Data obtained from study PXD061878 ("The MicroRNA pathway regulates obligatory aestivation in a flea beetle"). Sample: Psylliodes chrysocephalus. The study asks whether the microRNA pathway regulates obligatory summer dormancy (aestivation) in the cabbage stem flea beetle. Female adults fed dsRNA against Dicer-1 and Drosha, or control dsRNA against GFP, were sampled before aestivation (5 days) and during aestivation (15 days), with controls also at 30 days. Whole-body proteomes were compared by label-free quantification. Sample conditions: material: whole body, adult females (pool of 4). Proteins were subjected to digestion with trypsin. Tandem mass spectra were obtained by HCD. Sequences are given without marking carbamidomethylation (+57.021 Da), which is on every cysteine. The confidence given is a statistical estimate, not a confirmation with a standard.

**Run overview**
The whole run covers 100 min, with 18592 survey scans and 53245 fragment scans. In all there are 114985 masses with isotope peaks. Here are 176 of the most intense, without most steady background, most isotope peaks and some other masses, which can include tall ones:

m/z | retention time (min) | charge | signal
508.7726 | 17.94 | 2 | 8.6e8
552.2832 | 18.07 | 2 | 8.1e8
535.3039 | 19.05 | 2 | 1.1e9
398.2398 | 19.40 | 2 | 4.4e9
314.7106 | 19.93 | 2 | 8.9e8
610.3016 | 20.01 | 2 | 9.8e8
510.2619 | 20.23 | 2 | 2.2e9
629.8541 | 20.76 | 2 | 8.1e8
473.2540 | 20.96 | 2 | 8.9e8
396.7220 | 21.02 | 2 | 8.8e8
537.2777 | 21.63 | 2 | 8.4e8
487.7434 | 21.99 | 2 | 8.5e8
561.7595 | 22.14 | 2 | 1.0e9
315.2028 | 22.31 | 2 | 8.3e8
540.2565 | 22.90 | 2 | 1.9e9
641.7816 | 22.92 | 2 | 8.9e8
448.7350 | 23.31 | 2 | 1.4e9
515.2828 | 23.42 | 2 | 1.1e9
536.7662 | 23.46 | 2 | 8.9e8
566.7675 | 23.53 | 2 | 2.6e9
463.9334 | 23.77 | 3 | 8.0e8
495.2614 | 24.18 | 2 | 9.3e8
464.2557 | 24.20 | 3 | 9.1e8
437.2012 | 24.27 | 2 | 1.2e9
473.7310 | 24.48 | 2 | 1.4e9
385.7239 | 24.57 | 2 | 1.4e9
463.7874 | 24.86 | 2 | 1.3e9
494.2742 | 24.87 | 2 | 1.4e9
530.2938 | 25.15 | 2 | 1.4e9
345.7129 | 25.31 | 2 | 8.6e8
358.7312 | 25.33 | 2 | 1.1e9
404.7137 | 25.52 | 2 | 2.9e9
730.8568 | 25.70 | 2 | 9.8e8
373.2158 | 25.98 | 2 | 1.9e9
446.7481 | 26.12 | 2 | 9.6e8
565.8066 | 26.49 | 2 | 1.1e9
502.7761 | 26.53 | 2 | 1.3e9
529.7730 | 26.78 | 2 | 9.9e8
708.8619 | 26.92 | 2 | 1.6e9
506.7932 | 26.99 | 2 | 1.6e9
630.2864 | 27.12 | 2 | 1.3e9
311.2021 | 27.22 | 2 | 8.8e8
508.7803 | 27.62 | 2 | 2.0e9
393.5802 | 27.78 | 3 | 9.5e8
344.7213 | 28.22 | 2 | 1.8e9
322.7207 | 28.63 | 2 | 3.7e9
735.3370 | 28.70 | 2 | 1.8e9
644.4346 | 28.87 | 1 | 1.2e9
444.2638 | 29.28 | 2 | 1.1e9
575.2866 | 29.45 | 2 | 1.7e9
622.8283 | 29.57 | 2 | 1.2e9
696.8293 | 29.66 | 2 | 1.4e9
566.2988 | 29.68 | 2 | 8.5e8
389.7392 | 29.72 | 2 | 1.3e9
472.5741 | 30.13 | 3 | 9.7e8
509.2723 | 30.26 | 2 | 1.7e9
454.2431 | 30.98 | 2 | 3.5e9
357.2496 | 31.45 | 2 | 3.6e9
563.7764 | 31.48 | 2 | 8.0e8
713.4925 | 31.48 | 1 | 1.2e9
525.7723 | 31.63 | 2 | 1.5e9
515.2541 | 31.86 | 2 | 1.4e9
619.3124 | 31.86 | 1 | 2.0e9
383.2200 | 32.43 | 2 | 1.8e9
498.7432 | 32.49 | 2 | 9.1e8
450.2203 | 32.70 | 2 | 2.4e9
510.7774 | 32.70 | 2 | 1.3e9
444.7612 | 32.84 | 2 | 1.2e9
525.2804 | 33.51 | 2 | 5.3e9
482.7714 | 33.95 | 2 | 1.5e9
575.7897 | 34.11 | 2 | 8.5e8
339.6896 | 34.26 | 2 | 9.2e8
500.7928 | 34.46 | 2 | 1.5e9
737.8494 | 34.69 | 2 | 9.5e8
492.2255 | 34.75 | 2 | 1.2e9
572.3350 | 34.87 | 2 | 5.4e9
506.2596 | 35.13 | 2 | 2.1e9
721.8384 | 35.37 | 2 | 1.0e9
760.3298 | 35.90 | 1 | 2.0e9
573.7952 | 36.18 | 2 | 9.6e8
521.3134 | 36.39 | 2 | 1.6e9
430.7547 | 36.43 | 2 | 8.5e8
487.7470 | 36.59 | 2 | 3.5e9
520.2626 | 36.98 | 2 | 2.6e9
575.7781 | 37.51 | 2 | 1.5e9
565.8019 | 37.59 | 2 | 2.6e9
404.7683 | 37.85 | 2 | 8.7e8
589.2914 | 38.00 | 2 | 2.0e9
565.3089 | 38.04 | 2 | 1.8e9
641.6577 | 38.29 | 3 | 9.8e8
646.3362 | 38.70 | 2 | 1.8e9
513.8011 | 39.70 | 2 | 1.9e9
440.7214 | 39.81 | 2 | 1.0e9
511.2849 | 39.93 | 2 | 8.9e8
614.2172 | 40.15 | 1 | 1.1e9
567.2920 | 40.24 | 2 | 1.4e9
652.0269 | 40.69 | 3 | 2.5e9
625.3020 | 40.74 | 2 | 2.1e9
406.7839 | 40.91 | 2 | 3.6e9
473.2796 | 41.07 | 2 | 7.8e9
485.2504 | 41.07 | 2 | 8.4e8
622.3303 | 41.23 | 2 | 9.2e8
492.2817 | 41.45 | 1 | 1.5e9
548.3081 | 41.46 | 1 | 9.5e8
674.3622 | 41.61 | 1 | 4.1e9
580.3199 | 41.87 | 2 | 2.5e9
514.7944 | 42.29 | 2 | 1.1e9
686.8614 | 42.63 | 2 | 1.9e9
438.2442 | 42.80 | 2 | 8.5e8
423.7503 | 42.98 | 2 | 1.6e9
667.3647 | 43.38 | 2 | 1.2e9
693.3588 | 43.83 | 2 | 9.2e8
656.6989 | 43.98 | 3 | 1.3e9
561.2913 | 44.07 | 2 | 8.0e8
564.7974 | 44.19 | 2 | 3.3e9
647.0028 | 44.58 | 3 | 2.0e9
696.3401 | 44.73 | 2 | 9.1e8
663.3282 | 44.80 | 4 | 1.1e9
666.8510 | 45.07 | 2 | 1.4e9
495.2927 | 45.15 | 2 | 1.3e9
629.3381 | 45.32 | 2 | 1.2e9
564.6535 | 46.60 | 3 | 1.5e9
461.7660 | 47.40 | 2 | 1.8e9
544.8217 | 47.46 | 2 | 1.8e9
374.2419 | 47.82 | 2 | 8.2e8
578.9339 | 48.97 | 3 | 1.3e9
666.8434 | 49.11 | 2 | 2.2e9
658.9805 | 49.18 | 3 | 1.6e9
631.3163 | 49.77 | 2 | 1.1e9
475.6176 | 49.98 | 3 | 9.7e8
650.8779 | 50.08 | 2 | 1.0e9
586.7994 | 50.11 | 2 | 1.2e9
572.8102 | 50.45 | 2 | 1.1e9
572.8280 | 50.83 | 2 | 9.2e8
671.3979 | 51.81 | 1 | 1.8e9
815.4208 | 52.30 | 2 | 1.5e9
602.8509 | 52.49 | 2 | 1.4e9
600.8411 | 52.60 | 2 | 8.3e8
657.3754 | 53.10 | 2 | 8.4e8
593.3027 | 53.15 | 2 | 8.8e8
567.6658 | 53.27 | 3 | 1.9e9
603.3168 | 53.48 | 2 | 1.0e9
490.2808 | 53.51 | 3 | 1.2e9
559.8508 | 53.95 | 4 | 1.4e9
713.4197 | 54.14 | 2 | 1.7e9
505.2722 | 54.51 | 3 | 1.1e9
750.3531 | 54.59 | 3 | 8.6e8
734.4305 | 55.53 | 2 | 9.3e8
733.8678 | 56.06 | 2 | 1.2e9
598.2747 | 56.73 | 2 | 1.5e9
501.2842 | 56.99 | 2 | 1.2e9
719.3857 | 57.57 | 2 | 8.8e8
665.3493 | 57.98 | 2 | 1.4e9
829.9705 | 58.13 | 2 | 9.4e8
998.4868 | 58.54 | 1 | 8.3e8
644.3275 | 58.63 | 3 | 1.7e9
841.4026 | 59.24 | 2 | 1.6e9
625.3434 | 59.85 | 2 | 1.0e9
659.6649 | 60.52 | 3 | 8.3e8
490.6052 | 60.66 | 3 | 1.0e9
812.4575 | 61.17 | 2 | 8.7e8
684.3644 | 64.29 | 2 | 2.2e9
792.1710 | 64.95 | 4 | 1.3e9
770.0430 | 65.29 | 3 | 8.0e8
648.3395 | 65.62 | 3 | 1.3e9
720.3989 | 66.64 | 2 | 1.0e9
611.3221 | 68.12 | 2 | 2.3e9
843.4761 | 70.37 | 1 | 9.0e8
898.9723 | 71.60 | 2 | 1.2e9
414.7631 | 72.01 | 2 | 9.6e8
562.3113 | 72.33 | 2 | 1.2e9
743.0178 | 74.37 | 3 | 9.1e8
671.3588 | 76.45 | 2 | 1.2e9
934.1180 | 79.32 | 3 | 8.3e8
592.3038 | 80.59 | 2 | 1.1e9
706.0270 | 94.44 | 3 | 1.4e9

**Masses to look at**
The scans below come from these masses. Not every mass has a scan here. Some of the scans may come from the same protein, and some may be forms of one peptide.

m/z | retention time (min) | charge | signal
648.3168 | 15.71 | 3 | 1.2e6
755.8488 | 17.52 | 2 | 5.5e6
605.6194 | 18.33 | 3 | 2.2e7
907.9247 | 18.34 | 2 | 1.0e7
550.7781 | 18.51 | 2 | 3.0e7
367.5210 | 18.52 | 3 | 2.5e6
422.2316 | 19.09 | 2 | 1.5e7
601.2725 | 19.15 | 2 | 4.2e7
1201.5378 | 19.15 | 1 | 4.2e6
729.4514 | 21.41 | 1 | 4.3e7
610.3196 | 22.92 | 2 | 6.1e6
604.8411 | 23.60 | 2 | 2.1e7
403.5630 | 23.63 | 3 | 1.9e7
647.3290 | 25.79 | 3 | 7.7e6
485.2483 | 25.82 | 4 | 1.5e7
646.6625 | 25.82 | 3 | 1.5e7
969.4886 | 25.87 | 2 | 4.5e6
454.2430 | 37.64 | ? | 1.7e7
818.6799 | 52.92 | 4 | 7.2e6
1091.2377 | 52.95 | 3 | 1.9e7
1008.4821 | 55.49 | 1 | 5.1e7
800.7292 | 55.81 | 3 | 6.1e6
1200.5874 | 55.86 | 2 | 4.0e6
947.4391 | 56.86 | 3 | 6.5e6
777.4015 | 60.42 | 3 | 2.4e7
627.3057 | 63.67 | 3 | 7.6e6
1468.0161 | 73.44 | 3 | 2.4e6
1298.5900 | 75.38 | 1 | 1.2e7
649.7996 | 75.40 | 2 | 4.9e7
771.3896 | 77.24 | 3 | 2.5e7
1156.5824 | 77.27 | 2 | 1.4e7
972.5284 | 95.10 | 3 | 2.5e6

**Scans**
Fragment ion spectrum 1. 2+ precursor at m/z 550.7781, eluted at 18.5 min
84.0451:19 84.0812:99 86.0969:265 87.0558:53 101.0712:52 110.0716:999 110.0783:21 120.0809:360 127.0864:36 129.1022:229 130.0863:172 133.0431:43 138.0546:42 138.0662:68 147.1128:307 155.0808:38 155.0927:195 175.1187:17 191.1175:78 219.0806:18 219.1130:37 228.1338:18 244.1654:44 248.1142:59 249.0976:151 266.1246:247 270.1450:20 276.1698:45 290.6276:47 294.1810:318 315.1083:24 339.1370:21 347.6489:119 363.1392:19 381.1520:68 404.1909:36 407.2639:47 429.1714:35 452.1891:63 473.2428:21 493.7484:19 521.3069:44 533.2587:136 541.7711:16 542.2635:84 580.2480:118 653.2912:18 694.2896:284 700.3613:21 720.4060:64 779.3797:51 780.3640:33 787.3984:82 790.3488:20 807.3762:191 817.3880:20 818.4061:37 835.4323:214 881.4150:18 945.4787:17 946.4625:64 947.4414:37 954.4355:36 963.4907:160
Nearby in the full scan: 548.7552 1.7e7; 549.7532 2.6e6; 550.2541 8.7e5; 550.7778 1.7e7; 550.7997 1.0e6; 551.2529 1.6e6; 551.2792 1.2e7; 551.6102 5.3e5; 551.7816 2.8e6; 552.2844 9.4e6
Assigned peaks:
84.0451  Imm-Q-NH3
84.0812  Imm-K-NH3
86.0969  Imm-L/I
87.0558  Imm-N
101.0712  Imm-Q
110.0716  Imm-H
120.0809  Imm-F
129.1022  y1-H2O
130.0863  y1-NH3
147.1128  y1
228.1338  NL internal
248.1142  b2-H2O
249.0976  b2-NH3
266.1246  b2
276.1698  y2-H2O
290.6276  b5(2+)
294.1810  y2
339.1370  b6-NH3(2+)
347.6489  b6(2+)
363.1392  b3-H2O
381.1520  b3
404.1909  b7(2+)
407.2639  y3
429.1714  DAQN internal
452.1891  b4
473.2428  y8-H2O(2+)
521.3069  y4
541.7711  prec-H2O(2+)
542.2635  prec-NH3(2+)
580.2480  b5
694.2896  b6
720.4060  y6
779.3797  a7
790.3488  b7-NH3
807.3762  b7
818.4061  y7-NH3
835.4323  y7
945.4787  y8-H2O
946.4625  y8-NH3
954.4355  b8
963.4907  y8
Sequence: HQDAQNLFK
Certainty: 99%
Next best: none

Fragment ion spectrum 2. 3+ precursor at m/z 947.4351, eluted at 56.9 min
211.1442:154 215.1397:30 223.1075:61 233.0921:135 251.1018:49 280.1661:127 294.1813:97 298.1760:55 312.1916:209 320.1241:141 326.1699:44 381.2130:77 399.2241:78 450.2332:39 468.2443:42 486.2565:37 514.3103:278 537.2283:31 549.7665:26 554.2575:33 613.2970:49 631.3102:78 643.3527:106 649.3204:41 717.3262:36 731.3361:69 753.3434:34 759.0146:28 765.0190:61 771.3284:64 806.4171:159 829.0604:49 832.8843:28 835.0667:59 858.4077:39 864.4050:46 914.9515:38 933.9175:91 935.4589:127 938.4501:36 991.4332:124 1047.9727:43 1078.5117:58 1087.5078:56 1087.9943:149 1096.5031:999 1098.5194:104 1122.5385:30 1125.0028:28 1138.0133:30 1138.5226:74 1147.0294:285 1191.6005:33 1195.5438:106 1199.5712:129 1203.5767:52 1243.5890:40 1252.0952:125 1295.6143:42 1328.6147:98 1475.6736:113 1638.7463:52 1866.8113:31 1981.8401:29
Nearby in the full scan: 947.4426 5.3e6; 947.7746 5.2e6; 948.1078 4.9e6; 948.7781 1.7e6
Assigned peaks:
211.1442  PL internal
215.1397  LT internal
223.1075  a2
233.0921  b2-H2O
251.1018  b2
280.1661  SPL-H2O internal
294.1813  PLT-H2O internal
298.1760  SPL internal
312.1916  PLT internal
320.1241  b3-H2O
326.1699  PID internal
399.2241  SPLT internal
514.3103  y4
549.7665  y8(2+)
554.2575  PIDNN internal
631.3102  b6-H2O
643.3527  y5
649.3204  b6
717.3262  PIDNNY internal
806.4171  y6
835.0667  y20(3+)
933.9175  y14(2+)
935.4589  y7
991.4332  y15(2+)
1047.9727  y16(2+)
1087.5078  y17-H2O(2+)
1087.9943  y17-NH3(2+)
1096.5031  y17(2+)
1098.5194  y8
1138.0133  y18-H2O(2+)
1138.5226  y18-NH3(2+)
1147.0294  y18(2+)
1199.5712  y9
1203.5767  y19(2+)
1243.5890  y20-NH3(2+)
1252.0952  y20(2+)
1295.6143  y21(2+)
1328.6147  y10
1475.6736  y11
1638.7463  y12
1981.8401  y15
Sequence: YSSPLTPIDNNYFETYEYEPNRK
Certainty: 99%
Next best: none

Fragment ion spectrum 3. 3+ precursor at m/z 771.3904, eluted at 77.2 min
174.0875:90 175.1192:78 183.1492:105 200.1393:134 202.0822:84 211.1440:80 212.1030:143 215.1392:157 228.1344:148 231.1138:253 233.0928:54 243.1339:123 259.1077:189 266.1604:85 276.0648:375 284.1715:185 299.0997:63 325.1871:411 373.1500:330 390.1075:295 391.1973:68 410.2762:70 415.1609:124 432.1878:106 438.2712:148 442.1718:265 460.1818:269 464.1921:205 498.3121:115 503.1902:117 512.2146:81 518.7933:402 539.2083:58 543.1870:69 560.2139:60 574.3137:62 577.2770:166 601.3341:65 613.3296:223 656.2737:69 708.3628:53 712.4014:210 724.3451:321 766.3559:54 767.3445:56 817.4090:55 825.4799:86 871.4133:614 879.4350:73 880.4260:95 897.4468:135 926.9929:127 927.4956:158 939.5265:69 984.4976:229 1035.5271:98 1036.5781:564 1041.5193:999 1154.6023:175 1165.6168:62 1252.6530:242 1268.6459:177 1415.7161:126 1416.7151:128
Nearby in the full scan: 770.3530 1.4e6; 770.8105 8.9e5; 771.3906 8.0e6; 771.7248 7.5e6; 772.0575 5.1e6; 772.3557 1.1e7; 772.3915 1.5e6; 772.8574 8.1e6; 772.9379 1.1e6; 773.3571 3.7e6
Assigned peaks:
231.1138  a2
259.1077  b2
266.1604  y2-H2O
284.1715  y2
325.1871  PLN internal
373.1500  b3
391.1973  NLY internal
432.1878  a4
438.2712  PLNL internal
442.1718  b4-H2O
460.1818  b4
518.7933  y9(2+)
574.3137  y10-H2O(2+)
601.3341  PLNLY internal
613.3296  y5
708.3628  y12(2+)
712.4014  y6
766.3559  b7-H2O
825.4799  y7
879.4350  b8-H2O
880.4260  b8-NH3
897.4468  b8
926.9929  y16(2+)
927.4956  y16(2+) isotope
939.5265  y8
1036.5781  y9
1165.6168  y10
1252.6530  y11
1415.7161  y12
1416.7151  y12 isotope
Sequence: (pyro)-QFNSPLNLYSEPNLVDTIHK
Certainty: 99%
Next best: none
Probably co-isolated: DCNLGLFFICER (2+, m/z 772.36): y1 175.1192, b2 276.0648, b3 390.1075, y3 464.1921, b4 503.1902, b5 560.2139, y4 577.2770, y5 724.3451, y6 871.4133, y7 984.4976, y8 1041.5193, y9 1154.6023, y10 1268.6459

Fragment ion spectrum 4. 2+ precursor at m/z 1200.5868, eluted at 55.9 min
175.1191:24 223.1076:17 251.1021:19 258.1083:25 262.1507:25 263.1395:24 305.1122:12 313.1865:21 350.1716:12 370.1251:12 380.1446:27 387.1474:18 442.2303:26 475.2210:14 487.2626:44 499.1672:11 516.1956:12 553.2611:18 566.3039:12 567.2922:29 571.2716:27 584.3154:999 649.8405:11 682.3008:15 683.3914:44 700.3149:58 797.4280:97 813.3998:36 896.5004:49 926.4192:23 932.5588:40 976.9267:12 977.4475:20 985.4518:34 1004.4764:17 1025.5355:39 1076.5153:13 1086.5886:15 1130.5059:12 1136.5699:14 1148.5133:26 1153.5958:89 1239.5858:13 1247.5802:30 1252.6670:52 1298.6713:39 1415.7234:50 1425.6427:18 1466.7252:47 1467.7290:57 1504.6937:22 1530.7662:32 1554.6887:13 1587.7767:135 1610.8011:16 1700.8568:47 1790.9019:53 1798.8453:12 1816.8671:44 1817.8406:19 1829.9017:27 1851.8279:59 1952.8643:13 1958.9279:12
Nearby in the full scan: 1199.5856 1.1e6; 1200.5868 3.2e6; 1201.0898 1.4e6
Assigned peaks:
175.1191  y1
258.1083  QE internal
262.1507  y2
263.1395  YV internal
313.1865  b3
442.2303  b4
487.2626  y4
516.1956  QEEE internal
553.2611  b5-H2O
566.3039  y5-H2O
567.2922  y5-NH3
571.2716  b5
584.3154  y5
682.3008  b6-H2O
683.3914  y6
700.3149  b6
797.4280  y7
813.3998  b7
896.5004  y8
985.4518  b9
1025.5355  y9
1130.5059  b10-H2O
1136.5699  y10-NH3
1148.5133  b10
1153.5958  y10
1247.5802  b11
1252.6670  y11
1415.7234  y12
1504.6937  b13
1530.7662  y13
1587.7767  y14
1700.8568  y15
1798.8453  b16-H2O
1816.8671  b16
1829.9017  y16
1958.9279  y17
Sequence: ALQEEELGDYVQEVNVPPQSR
Certainty: 99%
Next best: none

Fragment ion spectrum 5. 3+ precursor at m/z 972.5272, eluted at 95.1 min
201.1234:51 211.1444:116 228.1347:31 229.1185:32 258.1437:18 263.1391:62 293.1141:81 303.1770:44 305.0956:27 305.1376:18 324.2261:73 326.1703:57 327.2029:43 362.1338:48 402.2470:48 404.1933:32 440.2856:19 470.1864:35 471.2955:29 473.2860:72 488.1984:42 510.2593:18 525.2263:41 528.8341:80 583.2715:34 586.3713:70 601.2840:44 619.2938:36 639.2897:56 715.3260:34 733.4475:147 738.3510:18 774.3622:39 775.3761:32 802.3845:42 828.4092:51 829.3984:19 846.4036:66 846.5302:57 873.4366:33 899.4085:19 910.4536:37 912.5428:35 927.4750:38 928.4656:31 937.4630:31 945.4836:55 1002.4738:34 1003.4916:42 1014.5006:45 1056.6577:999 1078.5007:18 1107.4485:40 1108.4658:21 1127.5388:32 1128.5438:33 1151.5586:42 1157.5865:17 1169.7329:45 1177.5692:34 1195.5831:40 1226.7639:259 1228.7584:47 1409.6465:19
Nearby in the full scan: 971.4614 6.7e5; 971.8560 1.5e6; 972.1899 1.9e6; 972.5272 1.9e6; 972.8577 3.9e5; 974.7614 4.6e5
Assigned peaks: nothing assigned
Sequence: no peptide assigned

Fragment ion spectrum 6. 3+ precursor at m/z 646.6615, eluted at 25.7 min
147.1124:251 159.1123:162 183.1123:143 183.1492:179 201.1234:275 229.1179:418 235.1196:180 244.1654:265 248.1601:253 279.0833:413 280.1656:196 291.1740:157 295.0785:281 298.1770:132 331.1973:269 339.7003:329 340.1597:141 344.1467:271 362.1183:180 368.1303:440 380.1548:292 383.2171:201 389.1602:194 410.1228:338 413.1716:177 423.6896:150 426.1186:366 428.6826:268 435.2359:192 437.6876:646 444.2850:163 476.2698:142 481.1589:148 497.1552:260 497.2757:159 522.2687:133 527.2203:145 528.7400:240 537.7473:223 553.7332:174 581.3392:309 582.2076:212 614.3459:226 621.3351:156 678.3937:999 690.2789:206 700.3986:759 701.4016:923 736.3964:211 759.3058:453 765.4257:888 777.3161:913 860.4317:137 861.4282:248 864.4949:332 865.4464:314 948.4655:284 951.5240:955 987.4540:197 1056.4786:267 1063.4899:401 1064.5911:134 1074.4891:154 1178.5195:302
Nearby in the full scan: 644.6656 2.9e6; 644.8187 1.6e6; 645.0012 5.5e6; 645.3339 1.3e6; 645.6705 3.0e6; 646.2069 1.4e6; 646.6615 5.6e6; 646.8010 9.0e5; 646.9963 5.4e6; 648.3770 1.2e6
Assigned peaks:
147.1124  y1
183.1123  LS-H2O internal
201.1234  LS internal
235.1196  PH internal
244.1654  y2
280.1656  SPL-H2O internal
291.1740  y5(2+)
298.1770  SPL internal
331.1973  y3
339.7003  y6(2+)
380.1548  b7-H2O(2+)
383.2171  y7(2+)
389.1602  b7(2+)
428.6826  b8-H2O(2+)
435.2359  SPHL internal
437.6876  b8(2+)
444.2850  y4
476.2698  y9(2+)
527.2203  b5
528.7400  b10-H2O(2+)
537.7473  b10(2+)
581.3392  y5
678.3937  y6
690.2789  b6
759.3058  b7-H2O
765.4257  y7
777.3161  b7
864.4949  y8
951.5240  y9
987.4540  b9
1056.4786  b10-H2O
1074.4891  b10
Sequence: TSSHNYSPLSVSPHLSPK
Certainty: 99%
Next best: none

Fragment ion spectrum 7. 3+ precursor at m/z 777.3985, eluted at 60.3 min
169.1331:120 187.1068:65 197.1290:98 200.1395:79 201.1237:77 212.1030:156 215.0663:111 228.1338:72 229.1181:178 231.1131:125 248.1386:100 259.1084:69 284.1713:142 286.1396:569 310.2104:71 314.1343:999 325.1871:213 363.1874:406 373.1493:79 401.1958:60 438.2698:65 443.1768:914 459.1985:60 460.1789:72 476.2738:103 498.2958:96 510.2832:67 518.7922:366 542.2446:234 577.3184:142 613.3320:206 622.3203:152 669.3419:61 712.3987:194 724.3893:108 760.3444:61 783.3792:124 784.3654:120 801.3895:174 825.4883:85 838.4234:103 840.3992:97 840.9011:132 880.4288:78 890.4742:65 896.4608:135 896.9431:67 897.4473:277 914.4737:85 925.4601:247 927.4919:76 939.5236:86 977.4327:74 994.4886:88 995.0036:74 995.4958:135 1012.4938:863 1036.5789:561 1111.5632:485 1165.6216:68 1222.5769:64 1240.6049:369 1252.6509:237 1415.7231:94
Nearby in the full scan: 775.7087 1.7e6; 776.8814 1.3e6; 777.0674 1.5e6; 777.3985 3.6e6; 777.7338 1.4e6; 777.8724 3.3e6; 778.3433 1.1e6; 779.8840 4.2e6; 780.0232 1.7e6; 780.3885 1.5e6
Assigned peaks:
248.1386  a2
259.1084  b2-NH3
284.1713  y2
314.1343  SEP internal
325.1871  PLN internal
373.1493  b3-NH3
438.2698  PLNL internal
459.1985  b4-H2O
460.1789  b4-NH3
510.2832  y9-NH3(2+)
518.7922  y9(2+)
613.3320  y5
669.3419  b6-H2O
712.3987  y6
783.3792  b7-H2O
784.3654  b7-NH3
801.3895  b7
825.4883  y7
896.4608  b8-H2O
897.4473  b8-NH3
914.4737  b8
939.5236  y8
1036.5789  y9
1165.6216  y10
1252.6509  y11
1415.7231  y12
Sequence: QFNSPLNLYSEPNLVDTIHK via the M+1 peak
Certainty: 99%
Next best: none

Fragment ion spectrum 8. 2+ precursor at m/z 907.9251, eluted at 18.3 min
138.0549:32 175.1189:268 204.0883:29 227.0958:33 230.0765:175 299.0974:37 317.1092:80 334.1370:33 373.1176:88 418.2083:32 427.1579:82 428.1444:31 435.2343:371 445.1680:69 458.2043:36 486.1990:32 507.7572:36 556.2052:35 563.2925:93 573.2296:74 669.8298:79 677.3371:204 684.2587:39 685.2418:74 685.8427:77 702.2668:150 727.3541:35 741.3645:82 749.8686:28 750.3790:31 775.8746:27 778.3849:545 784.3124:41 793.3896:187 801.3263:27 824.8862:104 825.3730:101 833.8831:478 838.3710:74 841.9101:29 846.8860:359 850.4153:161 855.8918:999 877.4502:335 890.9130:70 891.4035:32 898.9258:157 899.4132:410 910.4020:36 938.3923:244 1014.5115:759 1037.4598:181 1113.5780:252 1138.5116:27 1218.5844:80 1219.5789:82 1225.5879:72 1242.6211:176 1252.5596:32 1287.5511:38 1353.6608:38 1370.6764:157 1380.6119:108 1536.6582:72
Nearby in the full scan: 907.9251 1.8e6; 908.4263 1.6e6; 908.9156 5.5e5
Assigned peaks:
175.1189  y1
230.0765  b2
299.0974  b3-H2O
317.1092  b3
418.2083  y3-NH3
427.1579  b4-H2O
428.1444  b4-NH3
435.2343  y3
445.1680  b4
507.7572  y8(2+)
556.2052  b5-NH3
563.2925  y4
573.2296  b5
677.3371  y5
684.2587  b6-H2O
685.2418  b6-NH3
685.8427  y11(2+)
702.2668  b6
741.3645  y12-NH3(2+)
749.8686  y12(2+)
778.3849  y6
784.3124  b7-NH3
793.3896  y13(2+)
850.4153  y14(2+)
877.4502  y7
898.9258  prec-H2O(2+)
899.4132  prec-NH3(2+)
910.4020  a8
938.3923  b8
1014.5115  y8
1037.4598  b9
1113.5780  y9
1138.5116  b10
1225.5879  y10-NH3
1242.6211  y10
1252.5596  b11
1353.6608  y11-NH3
1370.6764  y11
1380.6119  b12
Sequence: DNSQQEVHVTNQPYR
Certainty: 99%
Next best: none

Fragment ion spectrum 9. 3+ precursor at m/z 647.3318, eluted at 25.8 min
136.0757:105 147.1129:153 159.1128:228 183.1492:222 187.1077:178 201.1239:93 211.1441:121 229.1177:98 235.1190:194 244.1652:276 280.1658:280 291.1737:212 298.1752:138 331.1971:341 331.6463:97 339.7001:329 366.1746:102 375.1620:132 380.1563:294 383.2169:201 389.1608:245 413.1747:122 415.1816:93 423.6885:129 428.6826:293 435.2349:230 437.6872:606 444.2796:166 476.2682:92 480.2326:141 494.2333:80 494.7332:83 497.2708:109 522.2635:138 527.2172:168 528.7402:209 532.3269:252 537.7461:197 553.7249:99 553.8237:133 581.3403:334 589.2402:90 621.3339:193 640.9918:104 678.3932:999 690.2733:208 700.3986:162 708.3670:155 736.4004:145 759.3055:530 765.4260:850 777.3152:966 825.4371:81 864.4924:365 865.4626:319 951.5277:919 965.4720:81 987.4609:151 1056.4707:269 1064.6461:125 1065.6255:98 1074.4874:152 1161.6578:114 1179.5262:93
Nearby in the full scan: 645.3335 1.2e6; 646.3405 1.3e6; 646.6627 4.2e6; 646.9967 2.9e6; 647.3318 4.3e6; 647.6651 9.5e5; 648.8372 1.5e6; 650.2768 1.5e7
Assigned peaks:
136.0757  Imm-Y
147.1129  y1
159.1128  SV-CO internal
183.1492  PL-CO internal
187.1077  SV internal
201.1239  LS internal
211.1441  PL internal
235.1190  PH internal
244.1652  y2
280.1658  SPL-H2O internal
291.1737  y5(2+)
298.1752  SPL internal
331.1971  y3
339.7001  y6(2+)
380.1563  b7-H2O(2+)
383.2169  y7(2+)
389.1608  b7(2+)
413.1747  b4
428.6826  b8-H2O(2+)
435.2349  SPHL internal
437.6872  b8(2+)
444.2796  y4
476.2682  y9(2+)
494.2333  b9(2+)
494.7332  b9(2+) isotope
527.2172  b5
528.7402  b10-H2O(2+)
537.7461  b10(2+)
581.3403  y5
640.9918  prec-NH3(3+)
678.3932  y6
759.3055  b7-H2O
765.4260  y7
777.3152  b7
864.4924  y8
951.5277  y9
987.4609  b9
1056.4707  b10-H2O
1074.4874  b10
1161.6578  y11
Sequence: TSSHNYSPLSVSPHLSPK via the M+2 peak
Certainty: 99%
Next best: none

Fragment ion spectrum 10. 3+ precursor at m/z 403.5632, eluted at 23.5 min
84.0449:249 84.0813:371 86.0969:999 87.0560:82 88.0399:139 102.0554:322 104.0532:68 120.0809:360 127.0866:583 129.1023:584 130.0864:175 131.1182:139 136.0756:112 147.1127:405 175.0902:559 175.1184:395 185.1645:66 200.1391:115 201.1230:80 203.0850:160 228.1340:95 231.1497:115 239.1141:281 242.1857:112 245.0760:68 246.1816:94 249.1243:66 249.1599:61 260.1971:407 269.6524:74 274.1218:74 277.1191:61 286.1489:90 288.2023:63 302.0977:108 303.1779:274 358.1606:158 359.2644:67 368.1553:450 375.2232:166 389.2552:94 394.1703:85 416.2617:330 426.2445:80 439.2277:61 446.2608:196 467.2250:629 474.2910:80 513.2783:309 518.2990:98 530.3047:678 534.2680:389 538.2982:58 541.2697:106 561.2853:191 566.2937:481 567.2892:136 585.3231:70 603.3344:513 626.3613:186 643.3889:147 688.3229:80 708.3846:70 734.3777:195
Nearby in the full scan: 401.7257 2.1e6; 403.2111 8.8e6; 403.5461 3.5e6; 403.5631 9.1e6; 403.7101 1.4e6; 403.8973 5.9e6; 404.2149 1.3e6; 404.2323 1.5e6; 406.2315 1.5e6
Assigned peaks:
84.0449  Imm-E-H2O
86.0969  Imm-L/I
87.0560  Imm-N
102.0554  Imm-E
175.1184  y1
239.1141  b2
286.1489  y2-NH3
303.1779  y2
368.1553  b3
416.2617  y3
439.2277  a4
467.2250  b4
513.2783  y4-NH3
530.3047  y4
538.2982  a5
566.2937  b5
626.3613  y5-NH3
643.3889  y5
Sequence: THEVVLNLQR
Certainty: 99%
Next best: none
Probably co-isolated: KIFEEDADLK (3+, m/z 403.21): y1 147.1127, b2 242.1857, y2 260.1971, y3 375.2232, b3 389.2552, y4 446.2608, b4 518.2990, y5 561.2853

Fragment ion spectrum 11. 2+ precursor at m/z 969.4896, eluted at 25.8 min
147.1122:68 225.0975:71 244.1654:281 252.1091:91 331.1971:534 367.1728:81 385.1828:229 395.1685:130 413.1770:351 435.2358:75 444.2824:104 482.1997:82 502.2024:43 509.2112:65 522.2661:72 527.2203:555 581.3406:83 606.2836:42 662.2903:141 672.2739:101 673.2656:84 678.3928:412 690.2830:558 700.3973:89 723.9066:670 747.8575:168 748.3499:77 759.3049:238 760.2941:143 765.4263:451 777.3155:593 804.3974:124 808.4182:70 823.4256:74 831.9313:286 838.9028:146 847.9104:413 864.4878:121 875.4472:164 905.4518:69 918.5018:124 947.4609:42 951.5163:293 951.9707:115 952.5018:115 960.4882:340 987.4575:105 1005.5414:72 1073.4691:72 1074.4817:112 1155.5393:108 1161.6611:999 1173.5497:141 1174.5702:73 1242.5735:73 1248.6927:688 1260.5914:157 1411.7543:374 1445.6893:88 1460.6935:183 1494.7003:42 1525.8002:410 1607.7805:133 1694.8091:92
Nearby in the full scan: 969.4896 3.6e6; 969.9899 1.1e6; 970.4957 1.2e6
Same neutral mass as scan 6, at another charge and at about the same time. Recurring here: scan 6's y2, y3, y4, y5, y6, y7, y8 and y9.
Assigned peaks:
147.1122  y1
225.0975  SH internal
244.1654  y2
252.1091  HN internal
331.1971  y3
385.1828  a4
395.1685  b4-H2O
413.1770  b4
435.2358  SPHL internal
444.2824  y4
502.2024  SHNY internal
509.2112  b5-H2O
527.2203  b5
581.3406  y5
662.2903  a6
672.2739  b6-H2O
678.3928  y6
690.2830  b6
747.8575  b14(2+)
759.3049  b7-H2O
760.2941  b7-NH3
765.4263  y7
777.3155  b7
804.3974  b15(2+)
823.4256  y15-NH3(2+)
831.9313  y15(2+)
838.9028  b16-H2O(2+)
847.9104  b16(2+)
864.4878  y8
875.4472  y16(2+)
951.5163  y9
960.4882  prec-H2O(2+)
987.4575  b9
1074.4817  b10
1155.5393  b11-H2O
1161.6611  y11
1173.5497  b11
1242.5735  b12-H2O
1248.6927  y12
1260.5914  b12
1411.7543  y13
1494.7003  b14
1525.8002  y14
1607.7805  b15
1694.8091  b16
Sequence: TSSHNYSPLSVSPHLSPK
Certainty: 99%
Next best: none

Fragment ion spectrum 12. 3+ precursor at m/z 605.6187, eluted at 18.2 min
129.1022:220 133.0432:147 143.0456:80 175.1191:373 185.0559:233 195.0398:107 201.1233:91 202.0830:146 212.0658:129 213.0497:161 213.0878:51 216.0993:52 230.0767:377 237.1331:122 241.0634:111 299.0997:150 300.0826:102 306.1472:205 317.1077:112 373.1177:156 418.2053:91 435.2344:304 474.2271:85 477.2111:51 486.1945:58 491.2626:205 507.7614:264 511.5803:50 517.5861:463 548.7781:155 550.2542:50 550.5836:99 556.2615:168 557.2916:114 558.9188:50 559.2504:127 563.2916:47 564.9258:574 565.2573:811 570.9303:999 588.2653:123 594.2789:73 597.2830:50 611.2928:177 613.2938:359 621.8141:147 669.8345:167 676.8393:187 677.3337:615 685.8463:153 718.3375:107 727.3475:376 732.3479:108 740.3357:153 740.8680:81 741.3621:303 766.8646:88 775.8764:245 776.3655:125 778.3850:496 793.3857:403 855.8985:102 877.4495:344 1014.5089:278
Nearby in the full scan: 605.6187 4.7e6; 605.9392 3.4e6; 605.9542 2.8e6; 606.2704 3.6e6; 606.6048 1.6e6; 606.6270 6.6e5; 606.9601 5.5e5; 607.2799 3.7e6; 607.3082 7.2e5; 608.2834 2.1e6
The same neutral mass as scan 8, at another charge and at about the same time. The peaks in common include scan 8's y4, y5, y6, y7, y8, y8(2+), y11(2+) and y13(2+).
Assigned peaks:
175.1191  y1
201.1233  VT internal
202.0830  a2
212.0658  b2-H2O
213.0497  b2-NH3
216.0993  SQ internal
230.0767  b2
237.1331  VH internal
299.0997  b3-H2O
300.0826  b3-NH3
317.1077  b3
418.2053  y3-NH3
435.2344  y3
507.7614  y8(2+)
548.7781  y9-NH3(2+)
557.2916  y9(2+)
563.2916  y4
613.2938  y10-NH3(2+)
621.8141  y10(2+)
676.8393  y11-H2O(2+)
677.3337  y5
685.8463  y11(2+)
740.8680  y12-H2O(2+)
741.3621  y12-NH3(2+)
778.3850  y6
793.3857  y13(2+)
877.4495  y7
1014.5089  y8
Sequence: DNSQQEVHVTNQPYR
Certainty: 99%
Next best: none

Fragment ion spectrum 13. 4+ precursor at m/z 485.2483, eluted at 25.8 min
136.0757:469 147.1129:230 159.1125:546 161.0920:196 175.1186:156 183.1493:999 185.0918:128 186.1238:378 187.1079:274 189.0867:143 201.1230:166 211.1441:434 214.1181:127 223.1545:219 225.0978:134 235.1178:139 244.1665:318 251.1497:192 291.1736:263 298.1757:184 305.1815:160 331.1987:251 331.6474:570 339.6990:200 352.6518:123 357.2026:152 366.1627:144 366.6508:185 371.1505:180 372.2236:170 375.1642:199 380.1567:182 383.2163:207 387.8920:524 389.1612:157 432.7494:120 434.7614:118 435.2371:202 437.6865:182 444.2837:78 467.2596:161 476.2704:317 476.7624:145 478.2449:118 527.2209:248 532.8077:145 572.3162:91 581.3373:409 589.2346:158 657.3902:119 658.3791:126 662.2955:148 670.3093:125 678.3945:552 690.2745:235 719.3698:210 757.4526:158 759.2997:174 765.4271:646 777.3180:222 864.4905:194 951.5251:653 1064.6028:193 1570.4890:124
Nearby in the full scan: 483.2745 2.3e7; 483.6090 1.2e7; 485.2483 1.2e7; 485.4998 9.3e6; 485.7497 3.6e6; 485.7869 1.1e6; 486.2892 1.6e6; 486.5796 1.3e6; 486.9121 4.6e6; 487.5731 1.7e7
Same neutral mass as scan 11, in a different charge state and at about the same time. The peaks in common include that scan's y2, y3, y4, y5, y6, y7, y8 and y9.
Assigned peaks:
136.0757  Imm-Y
147.1129  y1
159.1125  SV-CO internal
161.0920  a2
183.1493  PL-CO internal
185.0918  SP internal
187.1079  SV internal
189.0867  b2
201.1230  LS internal
211.1441  PL internal
223.1545  HL-CO internal
225.0978  SH internal
235.1178  PH internal
244.1665  y2
251.1497  HL internal
291.1736  y5(2+)
298.1757  SPL internal
331.1987  y3
339.6990  y6(2+)
380.1567  b7-H2O(2+)
383.2163  y7(2+)
387.8920  y11(3+)
389.1612  b7(2+)
432.7494  y8(2+)
435.2371  SPHL internal
437.6865  b8(2+)
444.2837  y4
467.2596  y9-H2O(2+)
476.2704  y9(2+)
527.2209  b5
532.8077  y10(2+)
581.3373  y5
670.3093  b13-H2O(2+)
678.3945  y6
690.2745  b6
759.2997  b7-H2O
765.4271  y7
777.3180  b7
864.4905  y8
951.5251  y9
1064.6028  y10
Sequence: TSSHNYSPLSVSPHLSPK
Certainty: 99%
Next best: none

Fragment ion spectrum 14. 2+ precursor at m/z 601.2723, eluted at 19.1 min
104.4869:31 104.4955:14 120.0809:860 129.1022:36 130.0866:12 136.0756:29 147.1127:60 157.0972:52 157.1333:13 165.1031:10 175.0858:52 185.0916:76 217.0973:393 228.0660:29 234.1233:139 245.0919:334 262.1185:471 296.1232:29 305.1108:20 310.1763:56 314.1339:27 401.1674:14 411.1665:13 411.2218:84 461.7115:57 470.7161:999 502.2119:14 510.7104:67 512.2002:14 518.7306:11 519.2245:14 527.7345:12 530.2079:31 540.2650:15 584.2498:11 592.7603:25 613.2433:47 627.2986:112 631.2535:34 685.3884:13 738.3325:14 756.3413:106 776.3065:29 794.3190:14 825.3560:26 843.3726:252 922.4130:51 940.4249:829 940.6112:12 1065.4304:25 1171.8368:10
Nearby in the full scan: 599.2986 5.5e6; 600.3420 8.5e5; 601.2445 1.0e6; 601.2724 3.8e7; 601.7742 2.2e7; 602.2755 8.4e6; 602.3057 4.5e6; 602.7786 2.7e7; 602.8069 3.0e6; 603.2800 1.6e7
Assigned peaks:
120.0809  Imm-F
129.1022  y1-H2O
130.0866  y1-NH3
136.0756  Imm-Y
147.1127  y1
157.0972  PS-CO internal
185.0916  PS internal
234.1233  a2
245.0919  b2-NH3
262.1185  b2
296.1232  PSE-H2O internal
310.1763  y2
314.1339  PSE internal
401.1674  PSES internal
411.2218  y3
461.7115  y8-H2O(2+)
470.7161  y8(2+)
518.7306  y9-H2O(2+)
519.2245  y9-NH3(2+)
527.7345  y9(2+)
530.2079  PSESE internal
540.2650  y4
592.7603  prec-NH3(2+)
627.2986  y5
631.2535  PSESET internal
738.3325  y6-H2O
756.3413  y6
825.3560  y7-H2O
843.3726  y7
922.4130  y8-H2O
940.4249  y8
Sequence: FNPSESETYK
Certainty: 99%
Next best: none

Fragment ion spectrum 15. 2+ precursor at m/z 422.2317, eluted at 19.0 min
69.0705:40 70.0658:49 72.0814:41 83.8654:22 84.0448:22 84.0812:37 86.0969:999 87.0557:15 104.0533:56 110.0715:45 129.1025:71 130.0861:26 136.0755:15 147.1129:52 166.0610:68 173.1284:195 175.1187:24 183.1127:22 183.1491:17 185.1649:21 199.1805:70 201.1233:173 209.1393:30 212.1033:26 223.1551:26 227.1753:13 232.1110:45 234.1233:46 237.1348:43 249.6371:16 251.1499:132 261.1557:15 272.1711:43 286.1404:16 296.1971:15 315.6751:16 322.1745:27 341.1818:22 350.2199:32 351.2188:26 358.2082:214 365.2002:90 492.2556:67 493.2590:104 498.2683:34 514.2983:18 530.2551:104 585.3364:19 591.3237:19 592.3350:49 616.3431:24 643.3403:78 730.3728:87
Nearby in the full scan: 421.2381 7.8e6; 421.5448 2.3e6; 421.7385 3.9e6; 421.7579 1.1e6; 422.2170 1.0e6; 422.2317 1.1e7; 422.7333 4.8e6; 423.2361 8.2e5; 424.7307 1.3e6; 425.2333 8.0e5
Assigned peaks:
70.0658  Imm-P
84.0812  Imm-K-NH3
86.0969  Imm-L/I
87.0557  Imm-N
129.1025  y1-H2O
130.0861  y1-NH3
147.1129  y1
173.1284  a2
183.1127  b2-H2O
201.1233  b2
212.1033  PN internal
261.1557  y2
286.1404  IGD internal
296.1971  b3-H2O
322.1745  y6(2+)
341.1818  y3-NH3
358.2082  y3
530.2551  y5
643.3403  y6
730.3728  y7
Sequence: ISIGDPNK
Certainty: 99%
Next best: none

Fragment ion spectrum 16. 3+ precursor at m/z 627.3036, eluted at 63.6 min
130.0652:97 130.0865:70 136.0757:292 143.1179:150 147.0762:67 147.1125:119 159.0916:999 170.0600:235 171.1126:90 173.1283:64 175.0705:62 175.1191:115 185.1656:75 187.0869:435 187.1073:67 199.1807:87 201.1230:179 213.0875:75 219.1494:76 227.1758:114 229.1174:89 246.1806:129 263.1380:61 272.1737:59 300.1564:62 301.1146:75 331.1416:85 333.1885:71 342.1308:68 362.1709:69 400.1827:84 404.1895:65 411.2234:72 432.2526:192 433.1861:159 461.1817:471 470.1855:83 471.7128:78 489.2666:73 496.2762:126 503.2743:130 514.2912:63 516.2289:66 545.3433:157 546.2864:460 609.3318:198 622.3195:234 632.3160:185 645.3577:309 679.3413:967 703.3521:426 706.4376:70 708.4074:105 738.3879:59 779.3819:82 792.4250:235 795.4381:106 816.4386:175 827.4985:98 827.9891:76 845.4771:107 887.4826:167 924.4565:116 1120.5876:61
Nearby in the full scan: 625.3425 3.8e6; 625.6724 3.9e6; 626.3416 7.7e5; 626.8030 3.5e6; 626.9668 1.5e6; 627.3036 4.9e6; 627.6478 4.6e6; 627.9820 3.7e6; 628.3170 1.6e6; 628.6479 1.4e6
Assigned peaks:
130.0865  y1-NH3
147.0762  a2
147.1125  y1
159.0916  Imm-W
175.0705  b2
246.1806  y2
301.1146  GGAD internal
342.1308  PDE internal
432.2526  y4
470.1855  PDEQ internal
489.2666  y5
546.2864  y6
645.3577  y7
845.4771  y9
Sequence: SSPDEQWGFSLVGGADVK via the M+1 peak
Certainty: 90%
Next best: none

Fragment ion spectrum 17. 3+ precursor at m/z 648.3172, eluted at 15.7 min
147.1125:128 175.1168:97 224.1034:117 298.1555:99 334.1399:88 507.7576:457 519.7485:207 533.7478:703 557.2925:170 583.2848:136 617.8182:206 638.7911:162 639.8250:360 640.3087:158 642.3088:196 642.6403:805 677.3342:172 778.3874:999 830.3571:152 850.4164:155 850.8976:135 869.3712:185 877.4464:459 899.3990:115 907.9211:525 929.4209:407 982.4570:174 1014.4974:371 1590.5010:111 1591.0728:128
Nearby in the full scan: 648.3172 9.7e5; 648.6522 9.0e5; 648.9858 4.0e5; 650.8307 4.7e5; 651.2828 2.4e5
Against scan 8, the neutral mass is about 128.09 Da heavier. The peaks in common include that scan's y1, y5, y6, y7, y8, y8(2+) and y14(2+). Moved by the same mass: that scan's b6 to 830.3571 (b7 here).
Assigned peaks:
175.1168  y1
507.7576  y8(2+)
533.7478  b9(2+)
557.2925  y9(2+)
583.2848  b10(2+)
642.3088  prec-H2O(3+)
642.6403  prec-NH3(3+)
677.3342  y5
778.3874  y6
830.3571  b7
850.4164  y14(2+)
877.4464  y7
899.3990  y15-NH3(2+)
907.9211  y15(2+)
929.4209  b8
1014.4974  y8
Sequence: KDNSQQEVHVTNQPYR
Certainty: 99%
Next best: none

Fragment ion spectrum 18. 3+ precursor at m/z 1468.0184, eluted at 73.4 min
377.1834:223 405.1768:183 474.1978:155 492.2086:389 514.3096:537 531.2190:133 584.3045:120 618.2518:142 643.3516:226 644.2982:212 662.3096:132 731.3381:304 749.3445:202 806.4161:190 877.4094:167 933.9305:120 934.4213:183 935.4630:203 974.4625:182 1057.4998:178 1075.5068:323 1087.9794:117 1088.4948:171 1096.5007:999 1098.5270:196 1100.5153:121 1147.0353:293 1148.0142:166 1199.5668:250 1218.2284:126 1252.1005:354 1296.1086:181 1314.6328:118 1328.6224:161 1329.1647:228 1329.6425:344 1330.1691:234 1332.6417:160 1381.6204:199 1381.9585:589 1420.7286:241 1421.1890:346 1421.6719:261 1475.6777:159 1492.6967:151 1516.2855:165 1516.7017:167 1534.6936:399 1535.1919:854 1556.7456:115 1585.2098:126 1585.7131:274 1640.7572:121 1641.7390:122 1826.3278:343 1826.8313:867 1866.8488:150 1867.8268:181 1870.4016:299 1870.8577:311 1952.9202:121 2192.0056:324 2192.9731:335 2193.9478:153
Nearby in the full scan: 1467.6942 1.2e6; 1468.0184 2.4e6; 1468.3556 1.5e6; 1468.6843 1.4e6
Assigned peaks:
405.1768  PSGY internal
492.2086  PSGYS internal
514.3096  y4
643.3516  y5
644.2982  b7-H2O
662.3096  b7
731.3381  b8-H2O
749.3445  b8
806.4161  y6
933.9305  y14(2+)
935.4630  y7
1087.9794  y17-NH3(2+)
1096.5007  y17(2+)
1098.5270  y8
1100.5153  b13-H2O
1147.0353  y18(2+)
1199.5668  y9
1252.1005  y20(2+)
1314.6328  b15-H2O
1328.6224  y10
1332.6417  b15
1475.6777  y11
1534.6936  y25(2+)
1535.1919  y25(2+) isotope
1585.2098  y26(2+)
1585.7131  y26(2+) isotope
1641.7390  y27(2+)
1826.3278  y32(2+)
1826.8313  y32(2+) isotope
1866.8488  y14
2192.0056  y17
Sequence: GSIPSGYSPGGSALTPMYSSPLTPIDNNYFETYEYEPNRK via the M+2 peak
Certainty: 90%
Next best: none

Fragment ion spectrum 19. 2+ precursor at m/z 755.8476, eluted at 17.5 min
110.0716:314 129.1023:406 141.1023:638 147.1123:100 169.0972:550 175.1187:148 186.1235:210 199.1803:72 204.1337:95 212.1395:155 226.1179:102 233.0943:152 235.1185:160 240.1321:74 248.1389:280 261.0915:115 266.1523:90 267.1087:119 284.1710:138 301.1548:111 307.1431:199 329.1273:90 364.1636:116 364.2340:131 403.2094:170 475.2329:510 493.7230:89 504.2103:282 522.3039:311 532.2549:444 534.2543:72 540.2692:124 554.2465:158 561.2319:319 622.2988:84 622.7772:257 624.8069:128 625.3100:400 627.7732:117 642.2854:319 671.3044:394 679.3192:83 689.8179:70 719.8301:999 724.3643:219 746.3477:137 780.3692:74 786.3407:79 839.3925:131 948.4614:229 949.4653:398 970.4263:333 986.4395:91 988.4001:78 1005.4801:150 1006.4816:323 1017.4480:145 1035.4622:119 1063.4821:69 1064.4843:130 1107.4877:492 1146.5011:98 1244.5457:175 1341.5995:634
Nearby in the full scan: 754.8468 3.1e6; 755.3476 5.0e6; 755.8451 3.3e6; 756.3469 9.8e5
Assigned peaks:
110.0716  Imm-H
141.1023  a2
169.0972  b2
175.1187  y1
235.1185  PH internal
248.1389  b3-H2O
266.1523  b3
403.2094  b4
522.3039  y4
540.2692  b5
554.2465  y9(2+)
622.7772  y10(2+)
671.3044  b6
719.8301  y12(2+)
724.3643  y6
746.3477  prec-H2O(2+)
786.3407  b7
839.3925  y7
970.4263  y8
988.4001  b9
1107.4877  y9
1244.5457  y10
1341.5995  y11
Sequence: APPHHMDSDYALR via the M+1 peak
Certainty: 99%
Next best: none

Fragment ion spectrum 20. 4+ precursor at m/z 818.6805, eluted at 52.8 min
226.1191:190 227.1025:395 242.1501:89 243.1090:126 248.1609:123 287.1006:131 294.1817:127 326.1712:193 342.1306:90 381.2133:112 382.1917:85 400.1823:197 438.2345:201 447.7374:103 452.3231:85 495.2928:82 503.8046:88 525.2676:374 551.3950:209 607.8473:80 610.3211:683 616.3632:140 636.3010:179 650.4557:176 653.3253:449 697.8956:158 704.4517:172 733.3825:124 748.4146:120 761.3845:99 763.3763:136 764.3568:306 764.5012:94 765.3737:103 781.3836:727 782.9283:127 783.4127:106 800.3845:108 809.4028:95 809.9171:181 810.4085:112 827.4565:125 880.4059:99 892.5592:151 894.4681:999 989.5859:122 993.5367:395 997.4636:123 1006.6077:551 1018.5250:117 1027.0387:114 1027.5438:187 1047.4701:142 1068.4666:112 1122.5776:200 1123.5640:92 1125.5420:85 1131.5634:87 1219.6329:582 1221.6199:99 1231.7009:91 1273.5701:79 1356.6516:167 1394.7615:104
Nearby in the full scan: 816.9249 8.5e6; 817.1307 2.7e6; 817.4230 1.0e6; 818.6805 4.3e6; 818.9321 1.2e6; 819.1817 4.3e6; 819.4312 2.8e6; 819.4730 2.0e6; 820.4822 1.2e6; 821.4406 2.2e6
Assigned peaks:
226.1191  PQ internal
227.1025  PE internal
242.1501  IQ internal
243.1090  NQ internal
287.1006  GND internal
294.1817  y2
326.1712  PEV internal
342.1306  DPE internal
381.2133  y3
382.1917  y7-H2O(2+)
400.1823  LGND internal
438.2345  y4
447.7374  y8(2+)
452.3231  b4
495.2928  b9-NH3(2+)
503.8046  b9(2+)
525.2676  y5
551.3950  b5
607.8473  b11-NH3(2+)
610.3211  y11(2+)
616.3632  b11(2+)
636.3010  y6-NH3
650.4557  b6
653.3253  y6
697.8956  b12(2+)
748.4146  b13(2+)
763.3763  y7-H2O
764.3568  y7-NH3
764.5012  b7
781.3836  y7
782.9283  b14-H2O(2+)
783.4127  b14-NH3(2+)
809.9171  y15(2+)
827.4565  b15(2+)
892.5592  b8
894.4681  y8
989.5859  b9-NH3
993.5367  y9
1006.6077  b9
1018.5250  b19-NH3(2+)
1027.0387  b19(2+)
1027.5438  b19(2+) isotope
1122.5776  y10
1131.5634  b21-NH3(2+)
1219.6329  y11
1231.7009  b11
1394.7615  b12
Sequence: KPILVVNQNPQYTSALGNDPEVIQQSGSFK
Certainty: 99%
Next best: none

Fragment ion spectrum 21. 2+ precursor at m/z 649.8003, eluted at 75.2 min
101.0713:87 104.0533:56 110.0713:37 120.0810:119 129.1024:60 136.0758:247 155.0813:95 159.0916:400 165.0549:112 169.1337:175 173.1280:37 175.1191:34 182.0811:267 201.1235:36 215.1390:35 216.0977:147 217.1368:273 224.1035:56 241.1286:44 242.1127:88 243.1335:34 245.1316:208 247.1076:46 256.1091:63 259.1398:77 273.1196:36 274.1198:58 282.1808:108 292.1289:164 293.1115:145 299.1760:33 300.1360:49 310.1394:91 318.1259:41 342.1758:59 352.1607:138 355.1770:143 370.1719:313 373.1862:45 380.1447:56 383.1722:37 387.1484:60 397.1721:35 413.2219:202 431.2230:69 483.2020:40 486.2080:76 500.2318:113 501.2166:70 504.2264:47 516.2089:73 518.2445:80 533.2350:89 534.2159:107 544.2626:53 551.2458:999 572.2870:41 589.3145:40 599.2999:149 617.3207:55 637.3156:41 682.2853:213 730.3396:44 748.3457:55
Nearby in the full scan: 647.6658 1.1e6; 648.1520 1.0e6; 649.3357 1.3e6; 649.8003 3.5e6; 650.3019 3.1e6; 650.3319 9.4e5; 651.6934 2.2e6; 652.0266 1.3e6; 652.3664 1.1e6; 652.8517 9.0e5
Assigned peaks:
101.0713  Imm-Q
104.0533  Imm-M
136.0758  Imm-Y
155.0813  PG internal
159.0916  Imm-W
182.0811  y1
216.0977  SQ internal
217.1368  a2
224.1035  PGS-H2O internal
242.1127  PGS internal
245.1316  b2
256.1091  WS-H2O internal
273.1196  GSQ internal
274.1198  WS internal
292.1289  y2-H2O
293.1115  y2-NH3
310.1394  y2
318.1259  MW internal
355.1770  WSV-H2O internal
370.1719  PGSQ internal
373.1862  WSV internal
380.1447  y3-NH3
397.1721  y3
500.2318  b4-H2O
504.2264  MWSV internal
518.2445  b4
533.2350  y5-H2O
534.2159  y5-NH3
551.2458  y5
599.2999  b5-H2O
682.2853  y6
730.3396  b6-H2O
748.3457  b6
Sequence: LMWSVMPGSQY
Certainty: 99%
Next best: none

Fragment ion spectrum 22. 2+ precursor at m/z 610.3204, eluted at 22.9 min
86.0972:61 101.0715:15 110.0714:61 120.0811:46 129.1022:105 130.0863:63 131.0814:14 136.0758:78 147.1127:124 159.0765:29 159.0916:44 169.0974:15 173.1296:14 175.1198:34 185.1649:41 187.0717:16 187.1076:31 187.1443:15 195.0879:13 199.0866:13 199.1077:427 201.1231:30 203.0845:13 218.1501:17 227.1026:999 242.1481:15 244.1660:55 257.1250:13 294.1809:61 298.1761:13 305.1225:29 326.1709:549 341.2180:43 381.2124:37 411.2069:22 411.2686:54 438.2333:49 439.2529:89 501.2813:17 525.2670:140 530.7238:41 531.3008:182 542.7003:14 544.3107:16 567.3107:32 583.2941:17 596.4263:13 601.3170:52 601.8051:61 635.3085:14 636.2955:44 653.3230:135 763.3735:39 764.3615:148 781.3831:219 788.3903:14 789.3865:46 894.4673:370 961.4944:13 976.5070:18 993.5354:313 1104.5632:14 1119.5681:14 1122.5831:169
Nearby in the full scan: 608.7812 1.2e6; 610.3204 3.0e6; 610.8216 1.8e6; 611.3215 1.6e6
Against scan 20, this peptide measures about 2052.07 Da lighter. Shared peaks include scan 20's y3, y4, y5, y6, y7, y8, y9 and y10.
Assigned peaks:
86.0972  Imm-L/I
101.0715  Imm-Q
120.0811  Imm-F
129.1022  y1-H2O
130.0863  y1-NH3
147.1127  y1
199.1077  a2
227.1026  b2
242.1481  IQ internal
257.1250  QQ internal
294.1809  y2
298.1761  a3
326.1709  b3
341.2180  VIQ internal
381.2124  y3
438.2333  y4
439.2529  b4
525.2670  y5
567.3107  b5
601.3170  prec-H2O(2+)
601.8051  prec-NH3(2+)
635.3085  y6-H2O
636.2955  y6-NH3
653.3230  y6
763.3735  y7-H2O
764.3615  y7-NH3
781.3831  y7
894.4673  y8
976.5070  y9-NH3
993.5354  y9
1104.5632  y10-H2O
1122.5831  y10
Sequence: PEVIQQSGSFK
Certainty: 99%
Next best: none

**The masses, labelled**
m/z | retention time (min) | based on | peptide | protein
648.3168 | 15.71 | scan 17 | KDNSQQEVHVTNQPYR | PDZ domain-containing protein (A0A9P0GFR4)
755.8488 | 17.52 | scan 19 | APPHHMDSDYALR via the M+1 peak | PDZ domain-containing protein (A0A9P0GFR4)
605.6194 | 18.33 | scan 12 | DNSQQEVHVTNQPYR | PDZ domain-containing protein (A0A9P0GFR4)
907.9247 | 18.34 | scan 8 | DNSQQEVHVTNQPYR | PDZ domain-containing protein (A0A9P0GFR4)
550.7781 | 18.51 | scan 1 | HQDAQNLFK | PDZ domain-containing protein (A0A9P0GFR4)
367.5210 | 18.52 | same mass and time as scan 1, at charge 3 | HQDAQNLFK | PDZ domain-containing protein (A0A9P0GFR4)
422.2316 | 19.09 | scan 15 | ISIGDPNK | PDZ domain-containing protein (A0A9P0GFR4)
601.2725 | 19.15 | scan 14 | FNPSESETYK | PDZ domain-containing protein (A0A9P0GFR4)
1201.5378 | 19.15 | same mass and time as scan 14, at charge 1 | FNPSESETYK | PDZ domain-containing protein (A0A9P0GFR4)
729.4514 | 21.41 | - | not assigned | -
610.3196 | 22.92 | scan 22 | PEVIQQSGSFK | PDZ domain-containing protein (A0A9P0GFR4)
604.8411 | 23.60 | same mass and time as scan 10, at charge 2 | THEVVLNLQR | PDZ domain-containing protein (A0A9P0GFR4)
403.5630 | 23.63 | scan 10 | THEVVLNLQR | PDZ domain-containing protein (A0A9P0GFR4)
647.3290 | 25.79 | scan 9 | TSSHNYSPLSVSPHLSPK via the M+2 peak | PDZ domain-containing protein (A0A9P0GFR4)
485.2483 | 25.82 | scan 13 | TSSHNYSPLSVSPHLSPK | PDZ domain-containing protein (A0A9P0GFR4)
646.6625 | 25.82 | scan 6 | TSSHNYSPLSVSPHLSPK | PDZ domain-containing protein (A0A9P0GFR4)
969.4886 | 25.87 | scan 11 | TSSHNYSPLSVSPHLSPK | PDZ domain-containing protein (A0A9P0GFR4)
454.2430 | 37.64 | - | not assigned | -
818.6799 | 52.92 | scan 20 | KPILVVNQNPQYTSALGNDPEVIQQSGSFK | PDZ domain-containing protein (A0A9P0GFR4)
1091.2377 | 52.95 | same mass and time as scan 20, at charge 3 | KPILVVNQNPQYTSALGNDPEVIQQSGSFK | PDZ domain-containing protein (A0A9P0GFR4)
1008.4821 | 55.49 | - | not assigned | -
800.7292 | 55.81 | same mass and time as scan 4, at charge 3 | ALQEEELGDYVQEVNVPPQSR | PDZ domain-containing protein (A0A9P0GFR4)
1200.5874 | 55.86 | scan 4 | ALQEEELGDYVQEVNVPPQSR | PDZ domain-containing protein (A0A9P0GFR4)
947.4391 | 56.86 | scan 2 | YSSPLTPIDNNYFETYEYEPNRK | PDZ domain-containing protein (A0A9P0GFR4)
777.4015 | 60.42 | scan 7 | QFNSPLNLYSEPNLVDTIHK via the M+1 peak | PDZ domain-containing protein (A0A9P0GFR4)
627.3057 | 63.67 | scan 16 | SSPDEQWGFSLVGGADVK via the M+1 peak | PDZ domain-containing protein (A0A9P0GFR4)
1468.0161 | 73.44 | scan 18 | GSIPSGYSPGGSALTPMYSSPLTPIDNNYFETYEYEPNRK via the M+2 peak | PDZ domain-containing protein (A0A9P0GFR4)
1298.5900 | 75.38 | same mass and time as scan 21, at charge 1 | LMWSVMPGSQY | PDZ domain-containing protein (A0A9P0GFR4)
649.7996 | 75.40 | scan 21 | LMWSVMPGSQY | PDZ domain-containing protein (A0A9P0GFR4)
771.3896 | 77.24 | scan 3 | (pyro)-QFNSPLNLYSEPNLVDTIHK | PDZ domain-containing protein (A0A9P0GFR4)
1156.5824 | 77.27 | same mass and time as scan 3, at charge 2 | (pyro)-QFNSPLNLYSEPNLVDTIHK | PDZ domain-containing protein (A0A9P0GFR4)
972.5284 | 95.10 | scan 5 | not assigned | -

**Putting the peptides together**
- Scans 1, 2, 3, 4, 6, 7, 8, 9, 10, 11, 12, 13, 14, 15, 16, 17, 18, 19, 20, 21 and 22: 16 peptides of PDZ domain-containing protein (PSYICH_LOCUS9258, A0A9P0GFR4). These scans cover residues 4-31, 68-76, 99-171, 203-215, 226-233, 239-258, 272-302, 314-343 and 345-355 of its 355 residues.